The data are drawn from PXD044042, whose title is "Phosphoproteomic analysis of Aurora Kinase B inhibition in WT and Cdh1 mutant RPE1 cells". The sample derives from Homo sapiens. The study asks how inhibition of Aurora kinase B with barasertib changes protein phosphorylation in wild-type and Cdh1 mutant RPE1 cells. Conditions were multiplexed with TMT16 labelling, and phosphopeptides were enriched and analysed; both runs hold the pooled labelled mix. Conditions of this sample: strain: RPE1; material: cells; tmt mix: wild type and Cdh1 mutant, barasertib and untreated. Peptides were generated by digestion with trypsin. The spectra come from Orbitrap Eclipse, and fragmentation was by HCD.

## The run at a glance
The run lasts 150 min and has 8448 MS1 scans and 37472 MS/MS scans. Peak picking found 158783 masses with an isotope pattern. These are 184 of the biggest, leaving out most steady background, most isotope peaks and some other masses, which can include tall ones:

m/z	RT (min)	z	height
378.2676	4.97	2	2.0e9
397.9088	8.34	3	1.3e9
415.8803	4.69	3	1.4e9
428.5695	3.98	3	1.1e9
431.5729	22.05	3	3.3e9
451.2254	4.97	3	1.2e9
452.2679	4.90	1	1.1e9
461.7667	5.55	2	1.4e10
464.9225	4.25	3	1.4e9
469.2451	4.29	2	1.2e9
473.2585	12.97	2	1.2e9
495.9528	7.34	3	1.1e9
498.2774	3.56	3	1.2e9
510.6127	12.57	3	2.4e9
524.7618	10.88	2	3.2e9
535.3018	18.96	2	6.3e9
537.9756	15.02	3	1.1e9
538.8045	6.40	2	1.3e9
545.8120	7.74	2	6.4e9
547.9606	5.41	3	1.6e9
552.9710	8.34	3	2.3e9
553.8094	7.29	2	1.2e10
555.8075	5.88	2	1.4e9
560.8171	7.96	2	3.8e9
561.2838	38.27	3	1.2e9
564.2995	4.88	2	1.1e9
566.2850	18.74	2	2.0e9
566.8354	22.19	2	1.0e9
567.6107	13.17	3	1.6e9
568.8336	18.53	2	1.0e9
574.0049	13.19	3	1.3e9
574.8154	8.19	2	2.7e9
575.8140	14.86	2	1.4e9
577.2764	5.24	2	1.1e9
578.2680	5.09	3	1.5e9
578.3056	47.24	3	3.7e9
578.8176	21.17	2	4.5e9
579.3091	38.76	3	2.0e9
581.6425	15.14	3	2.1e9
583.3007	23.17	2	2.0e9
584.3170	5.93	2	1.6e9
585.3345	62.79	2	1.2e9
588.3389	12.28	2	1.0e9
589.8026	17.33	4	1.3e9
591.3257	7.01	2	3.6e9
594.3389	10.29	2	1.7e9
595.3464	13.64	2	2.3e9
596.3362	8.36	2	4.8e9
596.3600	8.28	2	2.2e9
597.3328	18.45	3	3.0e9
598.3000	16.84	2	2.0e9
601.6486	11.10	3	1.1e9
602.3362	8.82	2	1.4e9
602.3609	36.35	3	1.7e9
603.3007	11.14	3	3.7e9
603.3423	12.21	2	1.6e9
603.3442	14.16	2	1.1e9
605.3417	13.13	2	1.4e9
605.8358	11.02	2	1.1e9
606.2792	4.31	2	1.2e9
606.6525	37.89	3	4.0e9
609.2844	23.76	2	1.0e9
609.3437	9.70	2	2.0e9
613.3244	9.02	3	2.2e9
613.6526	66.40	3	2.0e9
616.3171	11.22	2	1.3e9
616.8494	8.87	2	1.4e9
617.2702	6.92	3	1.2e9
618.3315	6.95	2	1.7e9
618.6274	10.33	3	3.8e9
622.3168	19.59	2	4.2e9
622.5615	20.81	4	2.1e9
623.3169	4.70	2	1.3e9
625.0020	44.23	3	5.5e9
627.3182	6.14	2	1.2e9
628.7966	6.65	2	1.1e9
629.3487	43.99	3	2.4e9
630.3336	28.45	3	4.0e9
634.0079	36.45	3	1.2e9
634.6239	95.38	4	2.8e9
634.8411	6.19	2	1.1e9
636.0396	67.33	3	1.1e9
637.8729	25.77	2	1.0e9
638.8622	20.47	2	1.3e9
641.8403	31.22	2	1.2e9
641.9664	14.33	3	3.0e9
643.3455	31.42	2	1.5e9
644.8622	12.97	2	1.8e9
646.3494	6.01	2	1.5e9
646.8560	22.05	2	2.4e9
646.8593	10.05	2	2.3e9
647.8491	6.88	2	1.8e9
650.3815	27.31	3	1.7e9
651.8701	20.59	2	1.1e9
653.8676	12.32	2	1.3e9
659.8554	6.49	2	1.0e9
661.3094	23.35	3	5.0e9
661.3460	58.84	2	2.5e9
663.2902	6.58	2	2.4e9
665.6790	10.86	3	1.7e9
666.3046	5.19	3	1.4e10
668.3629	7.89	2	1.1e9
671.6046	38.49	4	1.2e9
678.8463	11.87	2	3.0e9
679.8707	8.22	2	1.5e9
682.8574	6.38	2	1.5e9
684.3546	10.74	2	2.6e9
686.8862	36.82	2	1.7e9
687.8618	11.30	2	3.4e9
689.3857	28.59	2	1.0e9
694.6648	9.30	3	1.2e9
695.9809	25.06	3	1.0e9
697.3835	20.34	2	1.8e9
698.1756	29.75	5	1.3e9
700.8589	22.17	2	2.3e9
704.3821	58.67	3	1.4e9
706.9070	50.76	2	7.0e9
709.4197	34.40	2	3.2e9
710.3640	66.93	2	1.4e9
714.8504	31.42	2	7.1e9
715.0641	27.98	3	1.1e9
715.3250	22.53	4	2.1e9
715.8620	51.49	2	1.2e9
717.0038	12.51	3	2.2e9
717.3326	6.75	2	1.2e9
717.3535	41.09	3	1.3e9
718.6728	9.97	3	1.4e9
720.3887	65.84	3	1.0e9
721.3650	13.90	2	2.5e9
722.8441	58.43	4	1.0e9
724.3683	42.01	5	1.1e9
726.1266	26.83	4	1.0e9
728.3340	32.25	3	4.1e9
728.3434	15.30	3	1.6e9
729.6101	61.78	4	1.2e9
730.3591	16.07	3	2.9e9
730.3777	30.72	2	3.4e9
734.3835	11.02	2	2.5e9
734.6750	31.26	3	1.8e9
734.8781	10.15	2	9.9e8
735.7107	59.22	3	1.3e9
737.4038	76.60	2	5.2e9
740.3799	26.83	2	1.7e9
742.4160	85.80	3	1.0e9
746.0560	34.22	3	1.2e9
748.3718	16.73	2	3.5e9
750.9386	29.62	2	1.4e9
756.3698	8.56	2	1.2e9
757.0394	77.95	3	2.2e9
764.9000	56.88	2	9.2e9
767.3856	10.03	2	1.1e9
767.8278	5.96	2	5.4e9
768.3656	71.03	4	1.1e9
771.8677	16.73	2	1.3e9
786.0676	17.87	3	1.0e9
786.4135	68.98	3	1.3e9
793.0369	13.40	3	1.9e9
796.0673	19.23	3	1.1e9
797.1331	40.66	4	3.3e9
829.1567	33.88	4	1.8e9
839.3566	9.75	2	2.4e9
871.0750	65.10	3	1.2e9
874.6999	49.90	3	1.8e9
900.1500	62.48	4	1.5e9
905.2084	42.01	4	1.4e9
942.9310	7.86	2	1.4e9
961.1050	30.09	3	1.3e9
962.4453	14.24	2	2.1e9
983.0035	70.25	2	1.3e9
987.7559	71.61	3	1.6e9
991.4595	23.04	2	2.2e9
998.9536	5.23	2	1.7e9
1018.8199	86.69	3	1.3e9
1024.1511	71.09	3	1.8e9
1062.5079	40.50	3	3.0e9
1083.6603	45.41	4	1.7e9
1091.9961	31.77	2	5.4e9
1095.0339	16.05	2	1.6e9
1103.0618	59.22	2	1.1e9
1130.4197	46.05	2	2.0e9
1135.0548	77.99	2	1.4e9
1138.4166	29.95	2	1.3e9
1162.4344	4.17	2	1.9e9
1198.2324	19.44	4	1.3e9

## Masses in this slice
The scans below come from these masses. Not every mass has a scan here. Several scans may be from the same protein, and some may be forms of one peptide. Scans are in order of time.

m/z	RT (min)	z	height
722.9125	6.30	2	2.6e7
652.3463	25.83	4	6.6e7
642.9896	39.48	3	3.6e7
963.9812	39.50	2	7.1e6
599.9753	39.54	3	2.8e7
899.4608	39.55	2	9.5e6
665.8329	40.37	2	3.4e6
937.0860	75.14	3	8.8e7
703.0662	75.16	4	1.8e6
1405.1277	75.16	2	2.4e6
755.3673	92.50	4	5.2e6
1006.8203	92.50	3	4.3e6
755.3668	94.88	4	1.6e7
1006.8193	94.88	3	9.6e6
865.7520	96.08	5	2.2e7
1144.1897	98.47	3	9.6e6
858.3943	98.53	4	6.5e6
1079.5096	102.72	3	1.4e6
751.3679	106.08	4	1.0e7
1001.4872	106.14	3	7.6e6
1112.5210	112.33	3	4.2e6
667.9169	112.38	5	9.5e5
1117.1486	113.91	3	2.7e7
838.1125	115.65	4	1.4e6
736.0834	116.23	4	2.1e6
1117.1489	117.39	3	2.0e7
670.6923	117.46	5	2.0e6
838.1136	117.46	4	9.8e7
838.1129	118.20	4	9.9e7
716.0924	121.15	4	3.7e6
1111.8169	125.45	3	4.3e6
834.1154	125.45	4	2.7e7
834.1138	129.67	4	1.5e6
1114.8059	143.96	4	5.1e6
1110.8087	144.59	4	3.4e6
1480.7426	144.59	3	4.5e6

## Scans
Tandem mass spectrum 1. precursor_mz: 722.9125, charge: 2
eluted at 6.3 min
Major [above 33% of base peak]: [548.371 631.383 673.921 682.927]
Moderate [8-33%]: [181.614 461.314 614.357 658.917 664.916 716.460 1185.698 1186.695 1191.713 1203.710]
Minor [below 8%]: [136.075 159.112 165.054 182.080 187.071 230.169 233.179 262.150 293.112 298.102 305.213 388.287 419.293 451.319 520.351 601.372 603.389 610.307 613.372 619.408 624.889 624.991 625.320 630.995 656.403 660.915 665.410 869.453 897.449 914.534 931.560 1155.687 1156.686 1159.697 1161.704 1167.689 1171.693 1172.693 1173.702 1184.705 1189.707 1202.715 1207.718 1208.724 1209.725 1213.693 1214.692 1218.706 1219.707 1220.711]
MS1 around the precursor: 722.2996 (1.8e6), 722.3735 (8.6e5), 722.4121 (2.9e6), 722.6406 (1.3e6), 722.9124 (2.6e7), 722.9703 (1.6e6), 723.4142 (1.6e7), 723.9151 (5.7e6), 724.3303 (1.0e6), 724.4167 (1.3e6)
Candidate: [+304.2071]-RST[+79.9663]PAPK[+304.2071], tentative; or [+304.2071]-RS[+79.9663]TPAPK[+304.2071], tentative
Annotated peaks (first sequence):
y1: 451.32
y2: 548.37
y3: 619.41
y4: 716.46
b1: 461.31
b5: 897.45
b3-H3PO4: 631.38
a2: 520.35
a5: 869.45
precursor-H3PO4²⁺: 673.92
whole tag: 305.21

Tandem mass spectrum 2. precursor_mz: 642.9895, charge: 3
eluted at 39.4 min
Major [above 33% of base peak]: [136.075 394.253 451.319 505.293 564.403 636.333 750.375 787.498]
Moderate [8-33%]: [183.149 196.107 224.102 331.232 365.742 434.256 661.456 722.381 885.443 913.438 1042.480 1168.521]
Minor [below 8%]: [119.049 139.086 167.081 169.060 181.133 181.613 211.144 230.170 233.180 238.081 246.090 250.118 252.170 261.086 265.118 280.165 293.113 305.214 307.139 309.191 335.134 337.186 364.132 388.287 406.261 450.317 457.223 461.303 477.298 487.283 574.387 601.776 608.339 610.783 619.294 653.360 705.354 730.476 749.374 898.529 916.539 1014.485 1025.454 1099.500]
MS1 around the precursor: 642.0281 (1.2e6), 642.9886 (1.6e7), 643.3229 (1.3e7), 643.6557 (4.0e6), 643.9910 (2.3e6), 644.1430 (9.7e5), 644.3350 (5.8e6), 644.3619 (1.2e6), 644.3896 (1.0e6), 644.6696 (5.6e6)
Candidate: [+304.2071]-EAMNYEGS[+79.9663]PIK[+304.2071], confident
Annotated peaks:
y1: 451.32
y2: 564.40
y3: 661.46
y3²⁺: 331.23
b1: 434.26
b2: 505.29
b3: 636.33
b4: 750.38
b5: 913.44
b6: 1042.48
b7: 1099.50
y4-H3PO4: 730.48
y4-H3PO4²⁺: 365.74
y5-H3PO4: 787.50
y5-H3PO4²⁺: 394.25
y6-H3PO4: 916.54
b2-H2O: 487.28
b6-NH3: 1025.45
b8-H3PO4: 1168.52
a1: 406.26
a2: 477.30
a3: 608.34
a4: 722.38
a5: 885.44
a6: 1014.49
int. PI-CO: 183.15
int. PI: 211.14
int. MN: 246.09
int. YE-CO: 265.12
int. YE: 293.11
Y immonium: 136.08
whole tag: 305.21

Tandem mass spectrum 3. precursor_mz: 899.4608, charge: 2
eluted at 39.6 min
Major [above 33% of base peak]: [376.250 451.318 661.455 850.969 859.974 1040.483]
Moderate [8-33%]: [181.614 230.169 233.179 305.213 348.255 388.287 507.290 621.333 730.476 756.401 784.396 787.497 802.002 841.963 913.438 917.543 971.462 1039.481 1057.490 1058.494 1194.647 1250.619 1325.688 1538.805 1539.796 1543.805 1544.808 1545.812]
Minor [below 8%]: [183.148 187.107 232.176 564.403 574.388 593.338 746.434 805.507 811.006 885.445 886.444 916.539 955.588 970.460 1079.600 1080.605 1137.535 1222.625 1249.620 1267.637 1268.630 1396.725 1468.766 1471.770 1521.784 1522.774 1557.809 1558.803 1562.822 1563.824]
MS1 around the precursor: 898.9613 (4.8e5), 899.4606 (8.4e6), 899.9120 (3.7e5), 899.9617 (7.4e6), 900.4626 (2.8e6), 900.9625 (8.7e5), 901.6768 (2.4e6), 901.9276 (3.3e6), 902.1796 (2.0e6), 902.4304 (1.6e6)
Against scan 2, this peptide measures about 129.04 Da lighter. Recurring here: scan 2's y1, y2 and y3. Moved by the same mass: that scan's b2 to 376.25 (b1 here), b3 to 507.29 (b2 here), b4 to 621.33 (b3 here), b5 to 784.40 (b4 here), b6 to 913.44 (b5 here).
Candidate: [+304.2071]-AMNYEGS[+79.9663]PIK[+304.2071], confident
Annotated peaks:
y1: 451.32
y2: 564.40
y3: 661.46
b1: 376.25
b2: 507.29
b3: 621.33
b4: 784.40
b5: 913.44
b6: 970.46
y4-H3PO4: 730.48
y5-H3PO4: 787.50
y6-H3PO4: 916.54
y7-H3PO4: 1079.60
b7-H3PO4: 1039.48
b9-H3PO4: 1249.62
a1: 348.26
a3: 593.34
a4: 756.40
a5: 885.45
whole tag: 305.21
a5 iso1: 886.44

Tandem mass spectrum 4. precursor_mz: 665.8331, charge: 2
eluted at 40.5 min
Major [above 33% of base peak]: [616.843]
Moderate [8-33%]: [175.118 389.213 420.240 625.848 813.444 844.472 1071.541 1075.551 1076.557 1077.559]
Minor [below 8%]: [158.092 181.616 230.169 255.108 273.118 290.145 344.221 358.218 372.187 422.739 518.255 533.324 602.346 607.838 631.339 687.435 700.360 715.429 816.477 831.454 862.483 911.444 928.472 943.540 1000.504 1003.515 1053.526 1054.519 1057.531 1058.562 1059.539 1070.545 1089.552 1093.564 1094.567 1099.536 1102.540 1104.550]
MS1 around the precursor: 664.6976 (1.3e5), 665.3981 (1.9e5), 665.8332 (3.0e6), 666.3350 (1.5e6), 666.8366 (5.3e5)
Candidate: [+304.2071]-DLS[+79.9663]LEVDR, confident
Annotated peaks:
y1: 175.12
y2: 290.15
y3: 389.21
y4: 518.26
y5: 631.34
b1: 420.24
b2: 533.32
y1-NH3: 158.09
y2-NH3: 273.12
y3-NH3: 372.19
y6-H3PO4: 700.36
y7-H3PO4: 813.44
b3-H3PO4: 602.35
b4-H3PO4: 715.43
b5-H3PO4: 844.47
b6-H3PO4: 943.54
b7-H3PO4: 1058.56
precursor-H3PO4²⁺: 616.84

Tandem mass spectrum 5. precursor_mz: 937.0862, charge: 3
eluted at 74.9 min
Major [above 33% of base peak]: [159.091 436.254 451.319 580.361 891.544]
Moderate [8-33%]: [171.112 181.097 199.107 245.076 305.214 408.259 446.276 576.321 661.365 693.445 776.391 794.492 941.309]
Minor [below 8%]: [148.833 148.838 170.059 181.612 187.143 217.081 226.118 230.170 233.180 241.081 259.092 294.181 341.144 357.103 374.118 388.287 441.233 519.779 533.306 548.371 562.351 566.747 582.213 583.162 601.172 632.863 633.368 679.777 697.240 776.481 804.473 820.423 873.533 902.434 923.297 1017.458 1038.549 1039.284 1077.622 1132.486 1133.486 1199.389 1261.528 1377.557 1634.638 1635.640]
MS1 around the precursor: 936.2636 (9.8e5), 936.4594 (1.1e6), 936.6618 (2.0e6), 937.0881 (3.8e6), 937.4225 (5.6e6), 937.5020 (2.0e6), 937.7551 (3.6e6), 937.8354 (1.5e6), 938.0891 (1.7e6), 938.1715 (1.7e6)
Candidate: [+304.2071]-MPQDGS[+79.9663]DDEDEEWPTLEK[+304.2071], confident
Annotated peaks:
y1: 451.32
y2: 580.36
y3: 693.45
y4: 794.49
y5: 891.54
y5²⁺: 446.28
y6: 1077.62
b1: 436.25
b2: 533.31
b3: 661.37
b4: 776.39
y2-H2O: 562.35
y4-H2O: 776.48
y5-H2O: 873.53
b6-H3PO4: 902.43
b7-H3PO4: 1017.46
b8-H3PO4: 1132.49
b9-H3PO4: 1261.53
b12-H3PO4: 1634.64
a1: 408.26
a3: 633.37
int. PT-CO: 171.11
int. PT-H2O: 181.10
int. PT: 199.11
int. DE-CO: 217.08
int. PQ: 226.12
int. EE-H2O: 241.08
int. DE: 245.08
int. EE: 259.09
int. PQD: 341.14
int. EDE: 374.12
int. PTLE: 441.23
W immonium: 159.09
whole tag: 305.21
b8-H3PO4 iso1: 1133.49
b12-H3PO4 iso1: 1635.64

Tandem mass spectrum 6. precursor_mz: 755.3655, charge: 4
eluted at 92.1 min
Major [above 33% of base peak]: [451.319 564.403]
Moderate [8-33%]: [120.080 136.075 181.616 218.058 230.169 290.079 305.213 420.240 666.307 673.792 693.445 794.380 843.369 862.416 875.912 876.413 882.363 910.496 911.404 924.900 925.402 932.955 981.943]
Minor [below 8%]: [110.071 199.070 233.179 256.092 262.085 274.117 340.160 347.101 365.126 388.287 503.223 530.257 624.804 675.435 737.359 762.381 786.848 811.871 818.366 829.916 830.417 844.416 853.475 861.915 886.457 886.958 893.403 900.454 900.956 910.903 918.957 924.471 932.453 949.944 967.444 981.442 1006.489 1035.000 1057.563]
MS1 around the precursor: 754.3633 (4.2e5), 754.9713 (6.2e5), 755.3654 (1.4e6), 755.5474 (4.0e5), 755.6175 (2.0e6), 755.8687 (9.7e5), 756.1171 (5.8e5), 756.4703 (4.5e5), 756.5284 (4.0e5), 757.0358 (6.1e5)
Candidate: [+304.2071]-DMDM[+15.9949]S[+79.9663]PLRPQNYLFGC[+57.0215]ELK[+304.2071], fairly confident
Annotated peaks:
y1: 451.32
y2: 564.40
y3: 693.45
y4: 853.48
y5: 910.50
y6: 1057.56
b1: 420.24
b3: 666.31
b8²⁺: 673.79
b11²⁺: 843.37
b12²⁺: 924.90
b13²⁺: 981.44
y3-H2O: 675.44
b5-H3PO4: 882.36
b8-H3PO4²⁺: 624.80
b10-H3PO4²⁺: 737.36
b11-H3PO4²⁺: 794.38
b12-H3PO4²⁺: 875.91
b13-H3PO4²⁺: 932.45
int. GC[+57.0215]: 218.06
int. C[+57.0215]E-CO: 262.09
int. C[+57.0215]E: 290.08
int. PQN: 340.16
int. GC[+57.0215]E: 347.10
int. FGC[+57.0215]: 365.13
int. PQNY: 503.22
F immonium: 120.08
Y immonium: 136.08
whole tag: 305.21
b12-H3PO4²⁺ iso1: 876.41
b12²⁺ iso1: 925.40
b13-H3PO4²⁺ iso1: 932.96
b13²⁺ iso1: 981.94

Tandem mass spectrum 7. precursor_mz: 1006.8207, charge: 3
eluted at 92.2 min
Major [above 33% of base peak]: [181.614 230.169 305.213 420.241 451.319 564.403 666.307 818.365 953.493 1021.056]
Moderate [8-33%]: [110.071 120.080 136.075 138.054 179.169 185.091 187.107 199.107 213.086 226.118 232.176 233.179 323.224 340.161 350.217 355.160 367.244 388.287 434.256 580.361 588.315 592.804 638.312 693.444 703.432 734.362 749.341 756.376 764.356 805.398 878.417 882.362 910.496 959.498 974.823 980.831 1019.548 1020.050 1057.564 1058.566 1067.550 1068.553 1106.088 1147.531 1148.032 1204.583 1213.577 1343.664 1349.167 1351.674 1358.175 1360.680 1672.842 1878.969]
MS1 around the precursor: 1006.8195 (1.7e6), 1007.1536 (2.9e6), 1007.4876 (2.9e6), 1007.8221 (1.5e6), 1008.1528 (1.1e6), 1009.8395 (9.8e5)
Same neutral mass as scan 6, in a different charge state and at about the same time. Shared peaks include scan 6's b1, b3, y1, y2, y3, y5 and y6.
Candidate: [+304.2071]-DMDM[+15.9949]S[+79.9663]PLRPQNYLFGC[+57.0215]ELK[+304.2071], confident
Annotated peaks:
y1: 451.32
y2: 564.40
y3: 693.44
y5: 910.50
y6: 1057.56
y14²⁺: 1020.05
b1: 420.24
b3: 666.31
b4-CH4SO: 749.34
b5-H3PO4: 882.36
a3: 638.31
int. PQN: 340.16
int. PLR: 367.24
F immonium: 120.08
Y immonium: 136.08
whole tag: 305.21
y6 iso1: 1058.57

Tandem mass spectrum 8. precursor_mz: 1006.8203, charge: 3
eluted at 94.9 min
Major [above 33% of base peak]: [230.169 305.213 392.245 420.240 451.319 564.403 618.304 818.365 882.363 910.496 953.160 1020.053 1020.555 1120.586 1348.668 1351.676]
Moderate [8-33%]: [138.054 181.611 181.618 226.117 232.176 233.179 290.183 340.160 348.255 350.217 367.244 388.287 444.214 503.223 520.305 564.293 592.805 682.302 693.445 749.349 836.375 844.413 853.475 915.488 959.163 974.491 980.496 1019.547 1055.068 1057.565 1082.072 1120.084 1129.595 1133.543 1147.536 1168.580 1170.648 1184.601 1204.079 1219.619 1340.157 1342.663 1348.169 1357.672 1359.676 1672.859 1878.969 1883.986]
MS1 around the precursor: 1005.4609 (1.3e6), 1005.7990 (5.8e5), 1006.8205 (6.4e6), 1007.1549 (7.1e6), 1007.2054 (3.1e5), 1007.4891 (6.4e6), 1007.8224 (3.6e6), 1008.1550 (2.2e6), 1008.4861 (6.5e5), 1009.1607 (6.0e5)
Same precursor as scan 7, but 3 min later. A modification may sit on another residue here, which would move the fragments between the two sites. The peaks in common include scan 7's b1, y1, y2, y3, y5, y6 and y14²⁺.
Candidate: [+304.2071]-DM[+15.9949]DMS[+79.9663]PLRPQNYLFGC[+57.0215]ELK[+304.2071], confident
Annotated peaks:
y1: 451.32
y2: 564.40
y3: 693.45
y4: 853.48
y5: 910.50
y6: 1057.57
y7: 1170.65
y11: 1672.86
y14²⁺: 1020.05
b1: 420.24
b3: 682.30
y16-H3PO4²⁺: 1120.08
b3-CH4SO: 618.30
b4-CH4SO: 749.35
b5-H3PO4: 882.36
a1: 392.25
int. PQN: 340.16
int. PLR: 367.24
int. PQNY: 503.22
whole tag: 305.21
y14²⁺ iso1: 1020.56

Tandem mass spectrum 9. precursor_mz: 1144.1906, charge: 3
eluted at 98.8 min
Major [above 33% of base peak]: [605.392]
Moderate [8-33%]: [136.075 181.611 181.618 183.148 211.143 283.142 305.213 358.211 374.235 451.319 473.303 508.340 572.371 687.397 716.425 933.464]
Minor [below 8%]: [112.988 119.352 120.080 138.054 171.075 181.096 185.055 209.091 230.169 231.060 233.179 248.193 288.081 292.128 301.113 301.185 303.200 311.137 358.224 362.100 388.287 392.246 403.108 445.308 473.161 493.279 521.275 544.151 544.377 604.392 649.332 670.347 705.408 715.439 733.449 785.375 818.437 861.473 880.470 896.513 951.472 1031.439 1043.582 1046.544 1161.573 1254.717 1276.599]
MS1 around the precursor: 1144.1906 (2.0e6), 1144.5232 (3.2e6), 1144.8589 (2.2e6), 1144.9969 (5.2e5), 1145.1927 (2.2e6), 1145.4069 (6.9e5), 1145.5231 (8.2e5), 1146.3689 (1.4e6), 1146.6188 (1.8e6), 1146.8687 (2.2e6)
Candidate: [+304.2071]-S[+79.9663]VVDMDLDDTDDGDDNAPLFYQPGK[+304.2071], confident
Annotated peaks:
y1: 451.32
y2: 508.34
y3: 605.39
y3²⁺: 303.20
y4: 733.45
y5: 896.51
y6: 1043.58
b3: 670.35
b4: 785.38
b6: 1031.44
y4-H2O: 715.44
y4-NH3: 716.43
b2-H3PO4: 473.30
b3-H3PO4: 572.37
b4-H3PO4: 687.40
b5-H3PO4: 818.44
b6-H3PO4: 933.46
b7-H3PO4: 1046.54
b8-H3PO4: 1161.57
b9-H3PO4: 1276.60
int. PL-CO: 183.15
int. PL: 211.14
int. DD: 231.06
int. FY-CO: 283.14
int. DDG: 288.08
int. YQ: 292.13
int. DNA: 301.11
int. FY: 311.14
int. PLF: 358.21
int. DMD: 362.10
int. DDGD: 403.11
int. PLFY: 521.28
int. PLFYQ: 649.33
F immonium: 120.08
Y immonium: 136.08
whole tag: 305.21

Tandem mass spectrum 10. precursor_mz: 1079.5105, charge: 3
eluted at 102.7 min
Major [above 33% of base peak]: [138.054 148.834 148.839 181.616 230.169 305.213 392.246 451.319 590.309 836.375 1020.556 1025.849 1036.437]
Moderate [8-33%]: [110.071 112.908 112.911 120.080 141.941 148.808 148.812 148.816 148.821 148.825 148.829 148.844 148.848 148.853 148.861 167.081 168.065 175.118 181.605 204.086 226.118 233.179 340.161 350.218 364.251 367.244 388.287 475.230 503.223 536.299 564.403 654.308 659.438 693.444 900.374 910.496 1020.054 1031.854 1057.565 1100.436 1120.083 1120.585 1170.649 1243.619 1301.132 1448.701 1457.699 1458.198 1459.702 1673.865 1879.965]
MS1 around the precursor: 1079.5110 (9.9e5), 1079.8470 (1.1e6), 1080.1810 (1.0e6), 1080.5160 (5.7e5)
Compared with scan 7, the neutral mass is about 218.07 Da heavier. Shared peaks include scan 7's y1, y2, y3, y5, y6 and y14²⁺.
Candidate: [+304.2071]-SM[+15.9949]DMDMS[+79.9663]PLRPQNYLFGC[+57.0215]ELK[+304.2071], fairly confident
Annotated peaks:
y1: 451.32
y2: 564.40
y3: 693.44
y5: 910.50
y6: 1057.57
y7: 1170.65
y14²⁺: 1020.05
b1: 392.25
b3: 654.31
b5: 900.37
y16-H3PO4²⁺: 1120.08
b3-CH4SO: 590.31
b5-CH4SO: 836.38
b7-H3PO4: 1100.44
a1: 364.25
int. PQN: 340.16
int. PLR: 367.24
int. PQNY: 503.22
F immonium: 120.08
whole tag: 305.21

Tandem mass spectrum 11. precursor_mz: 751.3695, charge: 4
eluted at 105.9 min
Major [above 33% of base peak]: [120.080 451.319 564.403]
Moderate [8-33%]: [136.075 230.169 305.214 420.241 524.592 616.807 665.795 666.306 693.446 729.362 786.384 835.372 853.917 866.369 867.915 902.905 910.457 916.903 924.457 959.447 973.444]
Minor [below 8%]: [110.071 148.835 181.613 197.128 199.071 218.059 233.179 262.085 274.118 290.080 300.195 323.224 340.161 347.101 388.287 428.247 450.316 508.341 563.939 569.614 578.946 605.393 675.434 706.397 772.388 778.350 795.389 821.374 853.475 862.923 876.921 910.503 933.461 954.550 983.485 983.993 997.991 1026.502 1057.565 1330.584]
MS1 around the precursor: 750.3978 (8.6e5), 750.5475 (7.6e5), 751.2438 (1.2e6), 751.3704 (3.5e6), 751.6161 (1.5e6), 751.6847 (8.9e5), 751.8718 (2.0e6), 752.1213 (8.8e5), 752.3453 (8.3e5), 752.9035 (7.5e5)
Against scan 6, the neutral mass is about 15.98 Da lighter. Shared peaks include scan 6's b1, b3, y1, y2, y3, y4, y5 and y6. Moved by the same mass, divided by the ion's charge: scan 6's b8²⁺ to 665.80, b11²⁺ to 835.37, b12²⁺ to 916.90, b13²⁺ to 973.44.
Candidate: [+304.2071]-DMDMS[+79.9663]PLRPQNYLFGC[+57.0215]ELK[+304.2071], confident
Annotated peaks:
y1: 451.32
y2: 564.40
y3: 693.45
y4: 853.48
y5: 910.50
y6: 1057.57
b1: 420.24
b3: 666.31
b8: 1330.58
b8²⁺: 665.80
b10²⁺: 778.35
b11²⁺: 835.37
b12²⁺: 916.90
b13²⁺: 973.44
y3-H2O: 675.43
b5-H3PO4: 866.37
b8-H3PO4²⁺: 616.81
b10-H3PO4²⁺: 729.36
b11-H3PO4²⁺: 786.38
b12-H3PO4²⁺: 867.92
b13-H3PO4²⁺: 924.46
b14-H3PO4²⁺: 997.99
b15-H3PO4²⁺: 1026.50
int. GC[+57.0215]: 218.06
int. C[+57.0215]E-CO: 262.09
int. C[+57.0215]E: 290.08
int. PQN: 340.16
int. GC[+57.0215]E: 347.10
int. PLRPQN: 706.40
F immonium: 120.08
Y immonium: 136.08
whole tag: 305.21

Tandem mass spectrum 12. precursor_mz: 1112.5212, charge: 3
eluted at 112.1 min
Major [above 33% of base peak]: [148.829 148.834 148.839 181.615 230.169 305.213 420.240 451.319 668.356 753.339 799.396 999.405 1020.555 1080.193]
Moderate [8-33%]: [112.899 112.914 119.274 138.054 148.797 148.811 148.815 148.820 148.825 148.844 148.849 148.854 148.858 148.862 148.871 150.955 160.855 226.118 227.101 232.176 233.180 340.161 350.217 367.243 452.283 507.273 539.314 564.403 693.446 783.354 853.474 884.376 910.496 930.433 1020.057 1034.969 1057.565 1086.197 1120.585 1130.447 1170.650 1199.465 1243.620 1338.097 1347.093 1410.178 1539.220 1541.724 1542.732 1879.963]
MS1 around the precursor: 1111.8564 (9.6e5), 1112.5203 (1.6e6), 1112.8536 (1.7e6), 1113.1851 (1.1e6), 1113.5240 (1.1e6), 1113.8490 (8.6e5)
Compared with scan 11, the neutral mass is about 333.09 Da heavier. Recurring here: scan 11's b1, y1, y2, y3, y4, y5 and y6. Shifted by that mass: scan 11's b3 to 999.41 (b6 here).
Candidate: [+304.2071]-DSMDMDMS[+79.9663]PLRPQNYLFGC[+57.0215]ELK[+304.2071], confident
Annotated peaks:
y1: 451.32
y2: 564.40
y3: 693.45
y4: 853.47
y5: 910.50
y6: 1057.57
y7: 1170.65
y14²⁺: 1020.06
b1: 420.24
b2: 507.27
b4: 753.34
b5: 884.38
b6: 999.41
b7: 1130.45
b8-H3PO4: 1199.47
b11-H3PO4²⁺: 783.35
int. PQN: 340.16
int. PLR: 367.24
whole tag: 305.21

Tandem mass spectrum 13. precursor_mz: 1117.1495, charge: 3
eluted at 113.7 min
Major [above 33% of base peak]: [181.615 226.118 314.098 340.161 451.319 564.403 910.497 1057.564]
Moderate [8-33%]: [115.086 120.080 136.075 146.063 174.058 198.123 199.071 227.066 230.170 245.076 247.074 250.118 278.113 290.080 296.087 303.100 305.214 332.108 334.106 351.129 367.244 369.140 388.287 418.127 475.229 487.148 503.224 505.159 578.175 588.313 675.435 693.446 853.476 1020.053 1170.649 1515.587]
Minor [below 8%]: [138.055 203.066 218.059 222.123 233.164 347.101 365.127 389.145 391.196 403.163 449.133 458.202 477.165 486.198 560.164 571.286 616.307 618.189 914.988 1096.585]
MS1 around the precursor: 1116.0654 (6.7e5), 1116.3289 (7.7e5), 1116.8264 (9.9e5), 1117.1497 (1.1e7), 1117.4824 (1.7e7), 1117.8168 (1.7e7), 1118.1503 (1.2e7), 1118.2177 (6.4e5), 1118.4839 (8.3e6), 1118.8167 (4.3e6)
Compared with scan 10, the neutral mass is about 112.92 Da heavier. The peaks in common include scan 10's y1, y2, y3, y5, y6, y7 and y14²⁺. Moved by the same mass: that scan's b1 to 505.16 (b4 here).
Candidate: [+42.0106]-MEDSMDMDM[+15.9949]S[+79.9663]PLRPQNYLFGC[+57.0215]ELK[+304.2071], tentative; or [+42.0106]-MEDSMDM[+15.9949]DMS[+79.9663]PLRPQNYLFGC[+57.0215]ELK[+304.2071], tentative
Annotated peaks (first sequence):
y1: 451.32
y2: 564.40
y3: 693.45
y4: 853.48
y5: 910.50
y6: 1057.56
y7: 1170.65
y12²⁺: 914.99
y14²⁺: 1020.05
b1: 174.06
b2: 303.10
b3: 418.13
b4: 505.16
y3-H2O: 675.44
b4-H2O: 487.15
b5-H2O: 618.19
a1: 146.06
a4: 477.17
int. PQ-CO: 198.12
int. DS: 203.07
int. GC[+57.0215]: 218.06
int. PQ: 226.12
int. ED-H2O: 227.07
int. ED: 245.08
int. MD: 247.07
int. NY-CO: 250.12
int. NY: 278.11
int. C[+57.0215]E: 290.08
int. EDS-H2O: 314.10
int. EDS: 332.11
int. DSM: 334.11
int. PQN: 340.16
int. GC[+57.0215]E: 347.10
int. FGC[+57.0215]: 365.13
int. PLR: 367.24
int. NYL: 391.20
int. C[+57.0215]EL: 403.16
int. DSMD: 449.13
int. PQNY: 503.22
int. PQNYL: 616.31
F immonium: 120.08
Y immonium: 136.08
whole tag: 305.21

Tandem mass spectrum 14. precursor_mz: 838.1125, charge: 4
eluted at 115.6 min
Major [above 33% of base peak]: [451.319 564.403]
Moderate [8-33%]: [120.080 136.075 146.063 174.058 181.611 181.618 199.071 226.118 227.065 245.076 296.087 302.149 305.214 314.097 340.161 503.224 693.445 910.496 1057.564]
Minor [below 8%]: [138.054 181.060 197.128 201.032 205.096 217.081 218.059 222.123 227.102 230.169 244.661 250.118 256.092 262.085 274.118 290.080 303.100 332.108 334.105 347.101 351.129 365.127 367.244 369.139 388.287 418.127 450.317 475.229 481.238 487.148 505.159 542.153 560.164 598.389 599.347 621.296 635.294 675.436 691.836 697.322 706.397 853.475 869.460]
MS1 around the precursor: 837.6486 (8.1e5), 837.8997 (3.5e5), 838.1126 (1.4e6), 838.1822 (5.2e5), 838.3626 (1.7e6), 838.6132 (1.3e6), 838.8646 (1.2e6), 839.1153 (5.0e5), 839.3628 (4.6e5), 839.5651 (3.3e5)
Candidate: [+42.0106]-MEDSMDMDM[+15.9949]S[+79.9663]PLRPQNYLFGC[+57.0215]ELK[+304.2071], doubtful; or [+42.0106]-MEDSMDM[+15.9949]DMS[+79.9663]PLRPQNYLFGC[+57.0215]ELK[+304.2071], doubtful; or [+42.0106]-MEDSM[+15.9949]DMDMS[+79.9663]PLRPQNYLFGC[+57.0215]ELK[+304.2071], doubtful
Annotated peaks (first sequence):
y1: 451.32
y2: 564.40
y3: 693.45
y4: 853.48
y5: 910.50
y6: 1057.56
b1: 174.06
b2: 303.10
b3: 418.13
b4: 505.16
y3-H2O: 675.44
b4-H2O: 487.15
a1: 146.06
int. FG: 205.10
int. ED-CO: 217.08
int. GC[+57.0215]: 218.06
int. PQ: 226.12
int. ED-H2O: 227.07
int. ED: 245.08
int. C[+57.0215]E-CO: 262.09
int. C[+57.0215]E: 290.08
int. EDS-H2O: 314.10
int. EDS: 332.11
int. DSM: 334.11
int. PQN: 340.16
int. GC[+57.0215]E: 347.10
int. FGC[+57.0215]: 365.13
int. PLR: 367.24
int. PQNY: 503.22
int. PLRPQN: 706.40
F immonium: 120.08
Y immonium: 136.08
whole tag: 305.21

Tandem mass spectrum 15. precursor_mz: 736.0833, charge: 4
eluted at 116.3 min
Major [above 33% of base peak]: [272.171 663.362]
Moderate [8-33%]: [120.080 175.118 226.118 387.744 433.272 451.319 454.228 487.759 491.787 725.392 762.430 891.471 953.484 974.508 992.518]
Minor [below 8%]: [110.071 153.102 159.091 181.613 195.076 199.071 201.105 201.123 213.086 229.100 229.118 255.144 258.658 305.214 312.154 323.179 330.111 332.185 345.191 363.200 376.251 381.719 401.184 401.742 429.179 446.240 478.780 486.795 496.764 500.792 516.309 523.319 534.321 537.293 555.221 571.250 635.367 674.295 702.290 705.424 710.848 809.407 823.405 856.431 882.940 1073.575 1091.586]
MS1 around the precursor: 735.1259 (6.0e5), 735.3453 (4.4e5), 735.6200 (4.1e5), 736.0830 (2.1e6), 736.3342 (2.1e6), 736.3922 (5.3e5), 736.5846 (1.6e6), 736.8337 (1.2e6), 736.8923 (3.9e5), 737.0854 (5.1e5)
Candidate: [+304.2071]-QTEVETVMS[+79.9663]EVS[+79.9663]GFPMPQLDPR, fairly confident; or [+304.2071]-QTEVET[+79.9663]VMSEVS[+79.9663]GFPMPQLDPR, doubtful
Annotated peaks (first sequence):
y1: 175.12
y2: 272.17
y6: 725.39
y6²⁺: 363.20
y7: 856.43
y8: 953.48
b1: 433.27
b2: 534.32
b3: 663.36
b4: 762.43
b5: 891.47
b6: 992.52
b7: 1091.59
y2-NH3: 255.14
b2-H2O: 516.31
b6-H2O: 974.51
b7-H2O: 1073.58
a3: 635.37
int. PM-CO: 201.11
int. TV: 201.12
int. DP: 213.09
int. PQ: 226.12
int. PM: 229.10
int. EV: 229.12
int. PQLD: 454.23
F immonium: 120.08
whole tag: 305.21

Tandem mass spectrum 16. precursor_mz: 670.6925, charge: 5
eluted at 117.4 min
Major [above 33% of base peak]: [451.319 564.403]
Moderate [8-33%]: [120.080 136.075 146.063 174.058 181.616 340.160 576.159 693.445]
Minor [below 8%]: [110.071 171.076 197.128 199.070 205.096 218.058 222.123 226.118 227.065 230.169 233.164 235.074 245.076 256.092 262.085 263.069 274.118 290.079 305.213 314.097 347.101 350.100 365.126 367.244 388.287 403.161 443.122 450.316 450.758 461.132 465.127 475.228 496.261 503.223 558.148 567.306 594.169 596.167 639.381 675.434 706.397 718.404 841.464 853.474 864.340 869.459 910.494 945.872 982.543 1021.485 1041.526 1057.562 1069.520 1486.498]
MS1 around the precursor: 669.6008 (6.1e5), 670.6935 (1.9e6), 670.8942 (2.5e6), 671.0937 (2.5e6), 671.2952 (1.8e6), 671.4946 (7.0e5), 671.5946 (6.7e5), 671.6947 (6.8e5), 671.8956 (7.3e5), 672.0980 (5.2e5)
Candidate: [+42.0106]-MEDSMDMDM[+15.9949]S[+79.9663]PLRPQNYLFGC[+57.0215]ELK[+304.2071], doubtful; or [+42.0106]-MEDSM[+15.9949]DMDMS[+79.9663]PLRPQNYLFGC[+57.0215]ELK[+304.2071], doubtful; or [+42.0106]-MEDSMDM[+15.9949]DMS[+79.9663]PLRPQNYLFGC[+57.0215]ELK[+304.2071], doubtful; or [+42.0106]-M[+15.9949]EDSMDMDMS[+79.9663]PLRPQNYLFGC[+57.0215]ELK[+304.2071], doubtful
Annotated peaks (first sequence):
y1: 451.32
y2: 564.40
y3: 693.45
y4: 853.47
y5: 910.49
y6: 1057.56
b1: 174.06
y3-H2O: 675.43
a1: 146.06
int. FG: 205.10
int. GC[+57.0215]: 218.06
int. PQ: 226.12
int. ED-H2O: 227.07
int. DM[+15.9949]-CO: 235.07
int. ED: 245.08
int. C[+57.0215]E-CO: 262.09
int. DM[+15.9949]: 263.07
int. C[+57.0215]E: 290.08
int. PQN: 340.16
int. GC[+57.0215]E: 347.10
int. FGC[+57.0215]: 365.13
int. PLR: 367.24
int. C[+57.0215]EL: 403.16
int. RPQN: 496.26
int. PQNY: 503.22
int. PLRPQN: 706.40
F immonium: 120.08
Y immonium: 136.08
whole tag: 305.21

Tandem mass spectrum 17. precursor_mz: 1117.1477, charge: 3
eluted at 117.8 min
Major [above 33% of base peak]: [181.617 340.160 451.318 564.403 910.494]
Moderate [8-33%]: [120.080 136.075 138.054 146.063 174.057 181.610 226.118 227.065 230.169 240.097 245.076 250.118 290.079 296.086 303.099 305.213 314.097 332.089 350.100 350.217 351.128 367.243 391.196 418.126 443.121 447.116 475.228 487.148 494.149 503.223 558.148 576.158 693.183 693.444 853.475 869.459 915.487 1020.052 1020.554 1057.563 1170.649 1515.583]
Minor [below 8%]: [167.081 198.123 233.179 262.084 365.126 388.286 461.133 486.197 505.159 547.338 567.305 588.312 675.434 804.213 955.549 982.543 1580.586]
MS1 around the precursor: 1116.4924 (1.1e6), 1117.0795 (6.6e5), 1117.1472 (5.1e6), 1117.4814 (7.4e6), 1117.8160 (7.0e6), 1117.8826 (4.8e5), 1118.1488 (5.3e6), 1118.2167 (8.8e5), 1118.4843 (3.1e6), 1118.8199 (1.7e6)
Against scan 10, this peptide measures about 112.91 Da heavier. Recurring here: that scan's y1, y2, y3, y5, y6, y7 and y14²⁺. Moved by the same mass: scan 10's b1 to 505.16 (b4 here).
Candidate: [+42.0106]-MEDSM[+15.9949]DMDMS[+79.9663]PLRPQNYLFGC[+57.0215]ELK[+304.2071], fairly confident
Annotated peaks:
y1: 451.32
y2: 564.40
y3: 693.44
y4: 853.48
y5: 910.49
y6: 1057.56
y7: 1170.65
y14²⁺: 1020.05
b1: 174.06
b2: 303.10
b3: 418.13
b4: 505.16
y3-H2O: 675.43
b4-H2O: 487.15
a1: 146.06
int. DSM[+15.9949]-H2O: 332.09
int. PQN: 340.16
int. DSM[+15.9949]: 350.10
int. FGC[+57.0215]: 365.13
int. PLR: 367.24
int. NYL: 391.20
int. PQNY: 503.22
F immonium: 120.08
Y immonium: 136.08
whole tag: 305.21
y14²⁺ iso1: 1020.55

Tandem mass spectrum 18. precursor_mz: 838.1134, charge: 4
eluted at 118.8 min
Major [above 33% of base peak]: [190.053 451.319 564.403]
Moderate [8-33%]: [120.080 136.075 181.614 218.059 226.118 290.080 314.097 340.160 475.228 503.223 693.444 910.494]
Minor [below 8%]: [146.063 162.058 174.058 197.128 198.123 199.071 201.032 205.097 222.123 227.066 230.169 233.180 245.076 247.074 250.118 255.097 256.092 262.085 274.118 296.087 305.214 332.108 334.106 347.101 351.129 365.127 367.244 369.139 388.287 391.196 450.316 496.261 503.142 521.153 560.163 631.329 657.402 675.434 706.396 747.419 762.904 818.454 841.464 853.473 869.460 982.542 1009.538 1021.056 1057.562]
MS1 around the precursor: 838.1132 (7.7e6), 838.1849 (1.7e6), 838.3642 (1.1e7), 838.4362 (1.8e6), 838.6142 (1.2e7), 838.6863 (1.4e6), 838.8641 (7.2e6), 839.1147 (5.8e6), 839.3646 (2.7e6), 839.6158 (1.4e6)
The same neutral mass as scan 17, at another charge. A modification may sit on another residue here, which would move the fragments between the two sites. Recurring here: scan 17's y1, y2, y3, y4, y5 and y6.
Candidate: [+42.0106]-M[+15.9949]EDSMDMDMS[+79.9663]PLRPQNYLFGC[+57.0215]ELK[+304.2071], leaning
Annotated peaks:
y1: 451.32
y2: 564.40
y3: 693.44
y4: 853.47
y5: 910.49
y6: 1057.56
b1: 190.05
b4: 521.15
y3-H2O: 675.43
b2-CH4SO: 255.10
b4-H2O: 503.14
a1: 162.06
int. PQ-CO: 198.12
int. FG: 205.10
int. GC[+57.0215]: 218.06
int. PQ: 226.12
int. ED-H2O: 227.07
int. ED: 245.08
int. MD: 247.07
int. C[+57.0215]E-CO: 262.09
int. C[+57.0215]E: 290.08
int. EDS-H2O: 314.10
int. EDS: 332.11
int. DSM: 334.11
int. PQN: 340.16
int. GC[+57.0215]E: 347.10
int. FGC[+57.0215]: 365.13
int. PLR: 367.24
int. NYL: 391.20
int. RPQN: 496.26
int. PQNY: 503.22
int. PLRPQN: 706.40
F immonium: 120.08
Y immonium: 136.08
whole tag: 305.21

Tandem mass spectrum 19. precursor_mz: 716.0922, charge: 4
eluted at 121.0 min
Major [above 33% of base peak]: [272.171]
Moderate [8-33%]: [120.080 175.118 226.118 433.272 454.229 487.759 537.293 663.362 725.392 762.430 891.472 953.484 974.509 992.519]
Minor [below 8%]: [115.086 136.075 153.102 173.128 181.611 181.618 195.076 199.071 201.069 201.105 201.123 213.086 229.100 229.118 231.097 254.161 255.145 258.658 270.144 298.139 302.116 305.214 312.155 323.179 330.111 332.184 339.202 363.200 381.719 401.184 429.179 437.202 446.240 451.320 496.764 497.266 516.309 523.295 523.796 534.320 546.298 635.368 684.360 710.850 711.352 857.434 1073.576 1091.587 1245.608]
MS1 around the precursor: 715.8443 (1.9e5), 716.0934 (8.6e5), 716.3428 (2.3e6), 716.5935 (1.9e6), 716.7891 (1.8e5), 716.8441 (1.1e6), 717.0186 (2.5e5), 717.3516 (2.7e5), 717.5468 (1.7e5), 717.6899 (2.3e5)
Compared with scan 15, the neutral mass is about 79.96 Da lighter. The peaks in common include that scan's b5, b6, b7, y1, y2, y6, y6²⁺ and y8.
Candidate: [+304.2071]-QTEVETVMS[+79.9663]EVSGFPMPQLDPR, leaning; or [+304.2071]-QTEVETVMSEVS[+79.9663]GFPMPQLDPR, doubtful
Annotated peaks (first sequence):
y1: 175.12
y2: 272.17
y6: 725.39
y6²⁺: 363.20
y8: 953.48
b1: 433.27
b2: 534.32
b3: 663.36
b4: 762.43
b5: 891.47
b6: 992.52
b7: 1091.59
y2-H2O: 254.16
y2-NH3: 255.15
b2-H2O: 516.31
b6-H2O: 974.51
b7-H2O: 1073.58
a3: 635.37
int. TV-CO: 173.13
int. PM-CO: 201.11
int. TV: 201.12
int. DP: 213.09
int. PQ: 226.12
int. PM: 229.10
int. EV: 229.12
int. TE: 231.10
int. PQL: 339.20
int. PQLD: 454.23
F immonium: 120.08
whole tag: 305.21

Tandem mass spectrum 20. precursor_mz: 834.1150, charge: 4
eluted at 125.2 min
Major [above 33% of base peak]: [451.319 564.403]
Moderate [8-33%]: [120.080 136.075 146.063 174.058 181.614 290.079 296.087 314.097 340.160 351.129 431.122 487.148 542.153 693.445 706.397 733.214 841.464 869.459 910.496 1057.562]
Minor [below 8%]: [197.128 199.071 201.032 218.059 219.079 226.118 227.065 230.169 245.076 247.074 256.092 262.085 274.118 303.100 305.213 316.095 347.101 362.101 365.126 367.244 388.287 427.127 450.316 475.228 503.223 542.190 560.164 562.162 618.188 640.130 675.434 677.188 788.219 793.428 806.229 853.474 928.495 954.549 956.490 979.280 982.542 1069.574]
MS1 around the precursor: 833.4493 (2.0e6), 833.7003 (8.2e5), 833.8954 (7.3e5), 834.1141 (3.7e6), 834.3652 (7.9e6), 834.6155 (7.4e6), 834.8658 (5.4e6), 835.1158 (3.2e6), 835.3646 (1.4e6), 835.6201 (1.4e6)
Relative to scan 17, this peptide measures about 15.99 Da lighter. The peaks in common include scan 17's b1, b2, y1, y2, y3, y4, y5 and y6.
Candidate: [+42.0106]-MEDS[+79.9663]MDMDMSPLRPQNYLFGC[+57.0215]ELK[+304.2071], fairly confident; or [+42.0106]-MEDSMDMDMS[+79.9663]PLRPQNYLFGC[+57.0215]ELK[+304.2071], doubtful
Annotated peaks (first sequence):
y1: 451.32
y2: 564.40
y3: 693.45
y4: 853.47
y5: 910.50
y6: 1057.56
b1: 174.06
b2: 303.10
y3-H2O: 675.43
b4-H3PO4: 487.15
b5-H3PO4: 618.19
b6-H3PO4: 733.21
b8-H3PO4: 979.28
a1: 146.06
int. GC[+57.0215]: 218.06
int. MS: 219.08
int. PQ: 226.12
int. ED-H2O: 227.07
int. ED: 245.08
int. MD: 247.07
int. C[+57.0215]E-CO: 262.09
int. C[+57.0215]E: 290.08
int. PQN: 340.16
int. GC[+57.0215]E: 347.10
int. DMD: 362.10
int. FGC[+57.0215]: 365.13
int. PLR: 367.24
int. PQNY: 503.22
int. PLRPQN: 706.40
F immonium: 120.08
Y immonium: 136.08
whole tag: 305.21

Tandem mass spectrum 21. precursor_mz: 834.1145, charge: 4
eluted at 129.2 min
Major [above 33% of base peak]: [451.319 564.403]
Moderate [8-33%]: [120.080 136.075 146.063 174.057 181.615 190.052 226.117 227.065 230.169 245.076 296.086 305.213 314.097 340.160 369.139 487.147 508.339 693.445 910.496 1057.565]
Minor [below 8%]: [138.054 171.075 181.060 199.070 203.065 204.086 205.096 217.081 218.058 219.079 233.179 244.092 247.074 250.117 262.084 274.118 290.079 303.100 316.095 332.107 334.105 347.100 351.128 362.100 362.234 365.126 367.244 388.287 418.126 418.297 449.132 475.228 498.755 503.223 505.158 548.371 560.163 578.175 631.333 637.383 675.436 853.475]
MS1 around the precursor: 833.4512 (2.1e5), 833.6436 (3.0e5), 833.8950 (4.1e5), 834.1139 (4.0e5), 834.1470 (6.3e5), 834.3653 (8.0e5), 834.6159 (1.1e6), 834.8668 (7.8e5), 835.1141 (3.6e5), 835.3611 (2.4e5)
Same precursor as scan 20, but 4 min later. A modification may sit on another residue here, which would move the fragments between the two sites. Recurring here: scan 20's b1, b2, y1, y2, y3, y4, y5 and y6.
Candidate: [+42.0106]-MEDSMDMDMS[+79.9663]PLRPQNYLFGC[+57.0215]ELK[+304.2071], fairly confident
Annotated peaks:
y1: 451.32
y2: 564.40
y3: 693.45
y4: 853.48
y5: 910.50
y6: 1057.57
b1: 174.06
b2: 303.10
b3: 418.13
b4: 505.16
y3-H2O: 675.44
b4-H2O: 487.15
a1: 146.06
int. DS: 203.07
int. FG: 205.10
int. ED-CO: 217.08
int. GC[+57.0215]: 218.06
int. SM: 219.08
int. PQ: 226.12
int. ED-H2O: 227.07
int. ED: 245.08
int. MD: 247.07
int. C[+57.0215]E-CO: 262.08
int. C[+57.0215]E: 290.08
int. EDS-H2O: 314.10
int. DSM-H2O: 316.10
int. EDS: 332.11
int. DSM: 334.11
int. PQN: 340.16
int. GC[+57.0215]E: 347.10
int. DMD: 362.10
int. FGC[+57.0215]: 365.13
int. PLR: 367.24
int. DSMD: 449.13
int. PQNY: 503.22
F immonium: 120.08
Y immonium: 136.08
whole tag: 305.21

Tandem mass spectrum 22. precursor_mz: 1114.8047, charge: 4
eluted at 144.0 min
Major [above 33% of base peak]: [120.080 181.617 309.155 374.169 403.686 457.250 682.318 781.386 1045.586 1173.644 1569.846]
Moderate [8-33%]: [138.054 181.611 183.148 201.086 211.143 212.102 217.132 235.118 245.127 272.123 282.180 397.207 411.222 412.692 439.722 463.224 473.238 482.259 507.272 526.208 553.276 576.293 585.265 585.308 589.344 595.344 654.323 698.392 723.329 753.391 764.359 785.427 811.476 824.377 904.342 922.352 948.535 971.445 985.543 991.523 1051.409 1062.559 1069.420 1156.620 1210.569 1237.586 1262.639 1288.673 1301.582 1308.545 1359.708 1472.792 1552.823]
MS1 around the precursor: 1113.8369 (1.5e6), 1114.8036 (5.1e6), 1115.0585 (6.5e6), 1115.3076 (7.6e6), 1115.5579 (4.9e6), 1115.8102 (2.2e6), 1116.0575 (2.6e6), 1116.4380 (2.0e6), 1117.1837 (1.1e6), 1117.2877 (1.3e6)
Candidate: [+304.2071]-SDS[+79.9663]M[+15.9949]TFLGC[+57.0215]IPPNPFEVPLAEAIPLADQPHLLQPNAR, fairly confident
Annotated peaks:
y4: 457.25
y5: 585.31
y6: 698.39
y7: 811.48
y8: 948.54
y9: 1045.59
y10: 1173.64
y11: 1288.67
y12: 1359.71
y13: 1472.79
y14: 1569.85
y14²⁺: 785.43
b2: 507.27
b5: 922.35
b6: 1069.42
y10-NH3: 1156.62
y14-NH3: 1552.82
b3-H3PO4: 576.29
b4-H3PO4: 723.33
b5-H3PO4: 824.38
b5-H2O: 904.34
b6-H3PO4: 971.45
b6-H2O: 1051.41
b9-H3PO4: 1301.58
int. IP-CO: 183.15
int. AE: 201.09
int. IP: 211.14
int. PN: 212.10
int. PF-CO: 217.13
int. PH: 235.12
int. PF: 245.13
int. AEA: 272.12
int. PLA: 282.18
int. PPN: 309.16
int. PFE: 374.17
int. PLAD: 397.21
int. PLAE: 411.22
int. PFEV: 473.24
int. PLAEA: 482.26
int. PPNPF: 553.28
int. PNPFE: 585.27
int. PHLLQ: 589.34
int. PLAEAI: 595.34
int. PPNPFE: 682.32
F immonium: 120.08

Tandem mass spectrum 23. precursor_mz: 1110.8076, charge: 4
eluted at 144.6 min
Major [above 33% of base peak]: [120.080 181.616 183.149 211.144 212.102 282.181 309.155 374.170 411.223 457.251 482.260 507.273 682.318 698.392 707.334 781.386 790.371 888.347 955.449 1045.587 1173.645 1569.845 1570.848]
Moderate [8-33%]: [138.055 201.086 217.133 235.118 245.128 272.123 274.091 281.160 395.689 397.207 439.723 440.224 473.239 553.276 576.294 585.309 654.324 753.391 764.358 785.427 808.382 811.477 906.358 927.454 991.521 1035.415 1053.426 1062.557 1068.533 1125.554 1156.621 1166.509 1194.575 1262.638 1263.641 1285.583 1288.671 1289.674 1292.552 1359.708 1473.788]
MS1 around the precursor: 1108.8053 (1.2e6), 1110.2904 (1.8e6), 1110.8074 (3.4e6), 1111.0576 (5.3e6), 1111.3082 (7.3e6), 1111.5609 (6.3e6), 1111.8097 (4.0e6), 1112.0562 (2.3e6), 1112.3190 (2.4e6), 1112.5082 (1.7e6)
Relative to scan 22, this peptide measures about 15.99 Da lighter. Shared peaks include that scan's y6, y7, y9, y10, y11, y12, y14 and y14²⁺. Moved by the same mass: that scan's b5 to 906.36, b6 to 1053.43.
Candidate: [+304.2071]-SDS[+79.9663]MTFLGC[+57.0215]IPPNPFEVPLAEAIPLADQPHLLQPNAR, fairly confident
Annotated peaks:
y4: 457.25
y5: 585.31
y6: 698.39
y7: 811.48
y9: 1045.59
y10: 1173.65
y11: 1288.67
y12: 1359.71
y14: 1569.85
y14²⁺: 785.43
b2: 507.27
b5: 906.36
b6: 1053.43
b7: 1166.51
y4-NH3: 440.22
y10-NH3: 1156.62
b3-H3PO4: 576.29
b4-H3PO4: 707.33
b5-H3PO4: 808.38
b5-H2O: 888.35
b6-H3PO4: 955.45
b6-H2O: 1035.42
b7-H3PO4: 1068.53
b8-H3PO4: 1125.55
b9-H3PO4: 1285.58
int. IP-CO: 183.15
int. AE: 201.09
int. IP: 211.14
int. PN: 212.10
int. PF-CO: 217.13
int. PH: 235.12
int. PF: 245.13
int. AEA: 272.12
int. PLA: 282.18
int. PPN: 309.16
int. PFE: 374.17
int. PLAD: 397.21
int. PLAE: 411.22
int. PFEV: 473.24
int. PLAEA: 482.26
int. PPNPF: 553.28
int. PPNPFE: 682.32
F immonium: 120.08
y11 iso1: 1289.67
y14 iso1: 1570.85

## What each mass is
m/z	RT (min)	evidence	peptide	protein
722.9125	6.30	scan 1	[+304.2071]-RST[+79.9663]PAPK[+304.2071] (site uncertain)	UBR5
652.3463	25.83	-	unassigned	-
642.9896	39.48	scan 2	[+304.2071]-EAMNYEGS[+79.9663]PIK[+304.2071]	NPM1
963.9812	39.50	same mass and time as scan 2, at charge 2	[+304.2071]-EAMNYEGS[+79.9663]PIK[+304.2071]	NPM1
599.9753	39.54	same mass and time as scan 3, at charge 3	[+304.2071]-AMNYEGS[+79.9663]PIK[+304.2071]	NPM1
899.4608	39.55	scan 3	[+304.2071]-AMNYEGS[+79.9663]PIK[+304.2071]	NPM1
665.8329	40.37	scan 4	[+304.2071]-DLS[+79.9663]LEVDR	UBR5
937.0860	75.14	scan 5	[+304.2071]-MPQDGS[+79.9663]DDEDEEWPTLEK[+304.2071]	BYSL
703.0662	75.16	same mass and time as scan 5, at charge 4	[+304.2071]-MPQDGS[+79.9663]DDEDEEWPTLEK[+304.2071]	BYSL
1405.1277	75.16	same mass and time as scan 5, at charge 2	[+304.2071]-MPQDGS[+79.9663]DDEDEEWPTLEK[+304.2071]	BYSL
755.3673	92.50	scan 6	[+304.2071]-DMDM[+15.9949]S[+79.9663]PLRPQNYLFGC[+57.0215]ELK[+304.2071]	NPM1
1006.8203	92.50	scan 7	[+304.2071]-DMDM[+15.9949]S[+79.9663]PLRPQNYLFGC[+57.0215]ELK[+304.2071]	NPM1
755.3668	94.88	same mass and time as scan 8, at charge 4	[+304.2071]-DM[+15.9949]DMS[+79.9663]PLRPQNYLFGC[+57.0215]ELK[+304.2071]	NPM1
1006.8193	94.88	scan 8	[+304.2071]-DM[+15.9949]DMS[+79.9663]PLRPQNYLFGC[+57.0215]ELK[+304.2071]	NPM1
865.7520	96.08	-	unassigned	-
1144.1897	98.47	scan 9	[+304.2071]-S[+79.9663]VVDMDLDDTDDGDDNAPLFYQPGK[+304.2071]	UBR5
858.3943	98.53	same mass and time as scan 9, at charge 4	[+304.2071]-S[+79.9663]VVDMDLDDTDDGDDNAPLFYQPGK[+304.2071]	UBR5
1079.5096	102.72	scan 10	[+304.2071]-SM[+15.9949]DMDMS[+79.9663]PLRPQNYLFGC[+57.0215]ELK[+304.2071]	NPM1
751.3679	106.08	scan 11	[+304.2071]-DMDMS[+79.9663]PLRPQNYLFGC[+57.0215]ELK[+304.2071]	NPM1
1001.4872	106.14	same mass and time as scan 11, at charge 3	[+304.2071]-DMDMS[+79.9663]PLRPQNYLFGC[+57.0215]ELK[+304.2071]	NPM1
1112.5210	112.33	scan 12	[+304.2071]-DSMDMDMS[+79.9663]PLRPQNYLFGC[+57.0215]ELK[+304.2071]	NPM1
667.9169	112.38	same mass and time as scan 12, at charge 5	[+304.2071]-DSMDMDMS[+79.9663]PLRPQNYLFGC[+57.0215]ELK[+304.2071]	NPM1
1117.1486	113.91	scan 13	[+42.0106]-MEDSMDMDM[+15.9949]S[+79.9663]PLRPQNYLFGC[+57.0215]ELK[+304.2071] (site uncertain)	NPM1
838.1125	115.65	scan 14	[+42.0106]-MEDSMDMDM[+15.9949]S[+79.9663]PLRPQNYLFGC[+57.0215]ELK[+304.2071] (site uncertain)	NPM1
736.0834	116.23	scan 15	[+304.2071]-QTEVETVMS[+79.9663]EVS[+79.9663]GFPMPQLDPR (site uncertain)	BYSL
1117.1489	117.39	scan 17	[+42.0106]-MEDSM[+15.9949]DMDMS[+79.9663]PLRPQNYLFGC[+57.0215]ELK[+304.2071]	NPM1
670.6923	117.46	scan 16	[+42.0106]-MEDSMDMDM[+15.9949]S[+79.9663]PLRPQNYLFGC[+57.0215]ELK[+304.2071] (site uncertain)	NPM1
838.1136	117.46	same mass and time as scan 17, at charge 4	[+42.0106]-MEDSM[+15.9949]DMDMS[+79.9663]PLRPQNYLFGC[+57.0215]ELK[+304.2071]	NPM1
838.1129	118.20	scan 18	[+42.0106]-M[+15.9949]EDSMDMDMS[+79.9663]PLRPQNYLFGC[+57.0215]ELK[+304.2071] (uncertain)	NPM1, if the peptide is right
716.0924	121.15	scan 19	[+304.2071]-QTEVETVMS[+79.9663]EVSGFPMPQLDPR (site uncertain)	BYSL
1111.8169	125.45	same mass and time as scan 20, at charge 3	[+42.0106]-MEDS[+79.9663]MDMDMSPLRPQNYLFGC[+57.0215]ELK[+304.2071] (site uncertain)	NPM1
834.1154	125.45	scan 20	[+42.0106]-MEDS[+79.9663]MDMDMSPLRPQNYLFGC[+57.0215]ELK[+304.2071] (site uncertain)	NPM1
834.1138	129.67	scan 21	[+42.0106]-MEDSMDMDMS[+79.9663]PLRPQNYLFGC[+57.0215]ELK[+304.2071]	NPM1
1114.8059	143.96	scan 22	[+304.2071]-SDS[+79.9663]M[+15.9949]TFLGC[+57.0215]IPPNPFEVPLAEAIPLADQPHLLQPNAR	UBR5
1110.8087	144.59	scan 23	[+304.2071]-SDS[+79.9663]MTFLGC[+57.0215]IPPNPFEVPLAEAIPLADQPHLLQPNAR	UBR5
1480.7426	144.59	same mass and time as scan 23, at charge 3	[+304.2071]-SDS[+79.9663]MTFLGC[+57.0215]IPPNPFEVPLAEAIPLADQPHLLQPNAR	UBR5

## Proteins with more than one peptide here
- Scans 1, 4, 9, 22 and 23: 4 peptides of E3 ubiquitin-protein ligase UBR5 (UBR5, O95071). These scans cover residues 635-641, 2026-2062, 2239-2246 and 2486-2510 of its 2799 residues.
- Scans 2, 3, 6, 7, 8, 10, 11, 12, 13, 14, 16, 17, 20 and 21: 6 peptides of Nucleophosmin (NPM1, P06748). These scans cover residues 1-24 and 63-73 of its 294 residues. Scan 18 may belong here too.
- Scans 5, 15 and 19: 2 peptides of Bystin (BYSL, Q13895). These scans cover residues 93-110 and 159-180 of its 437 residues.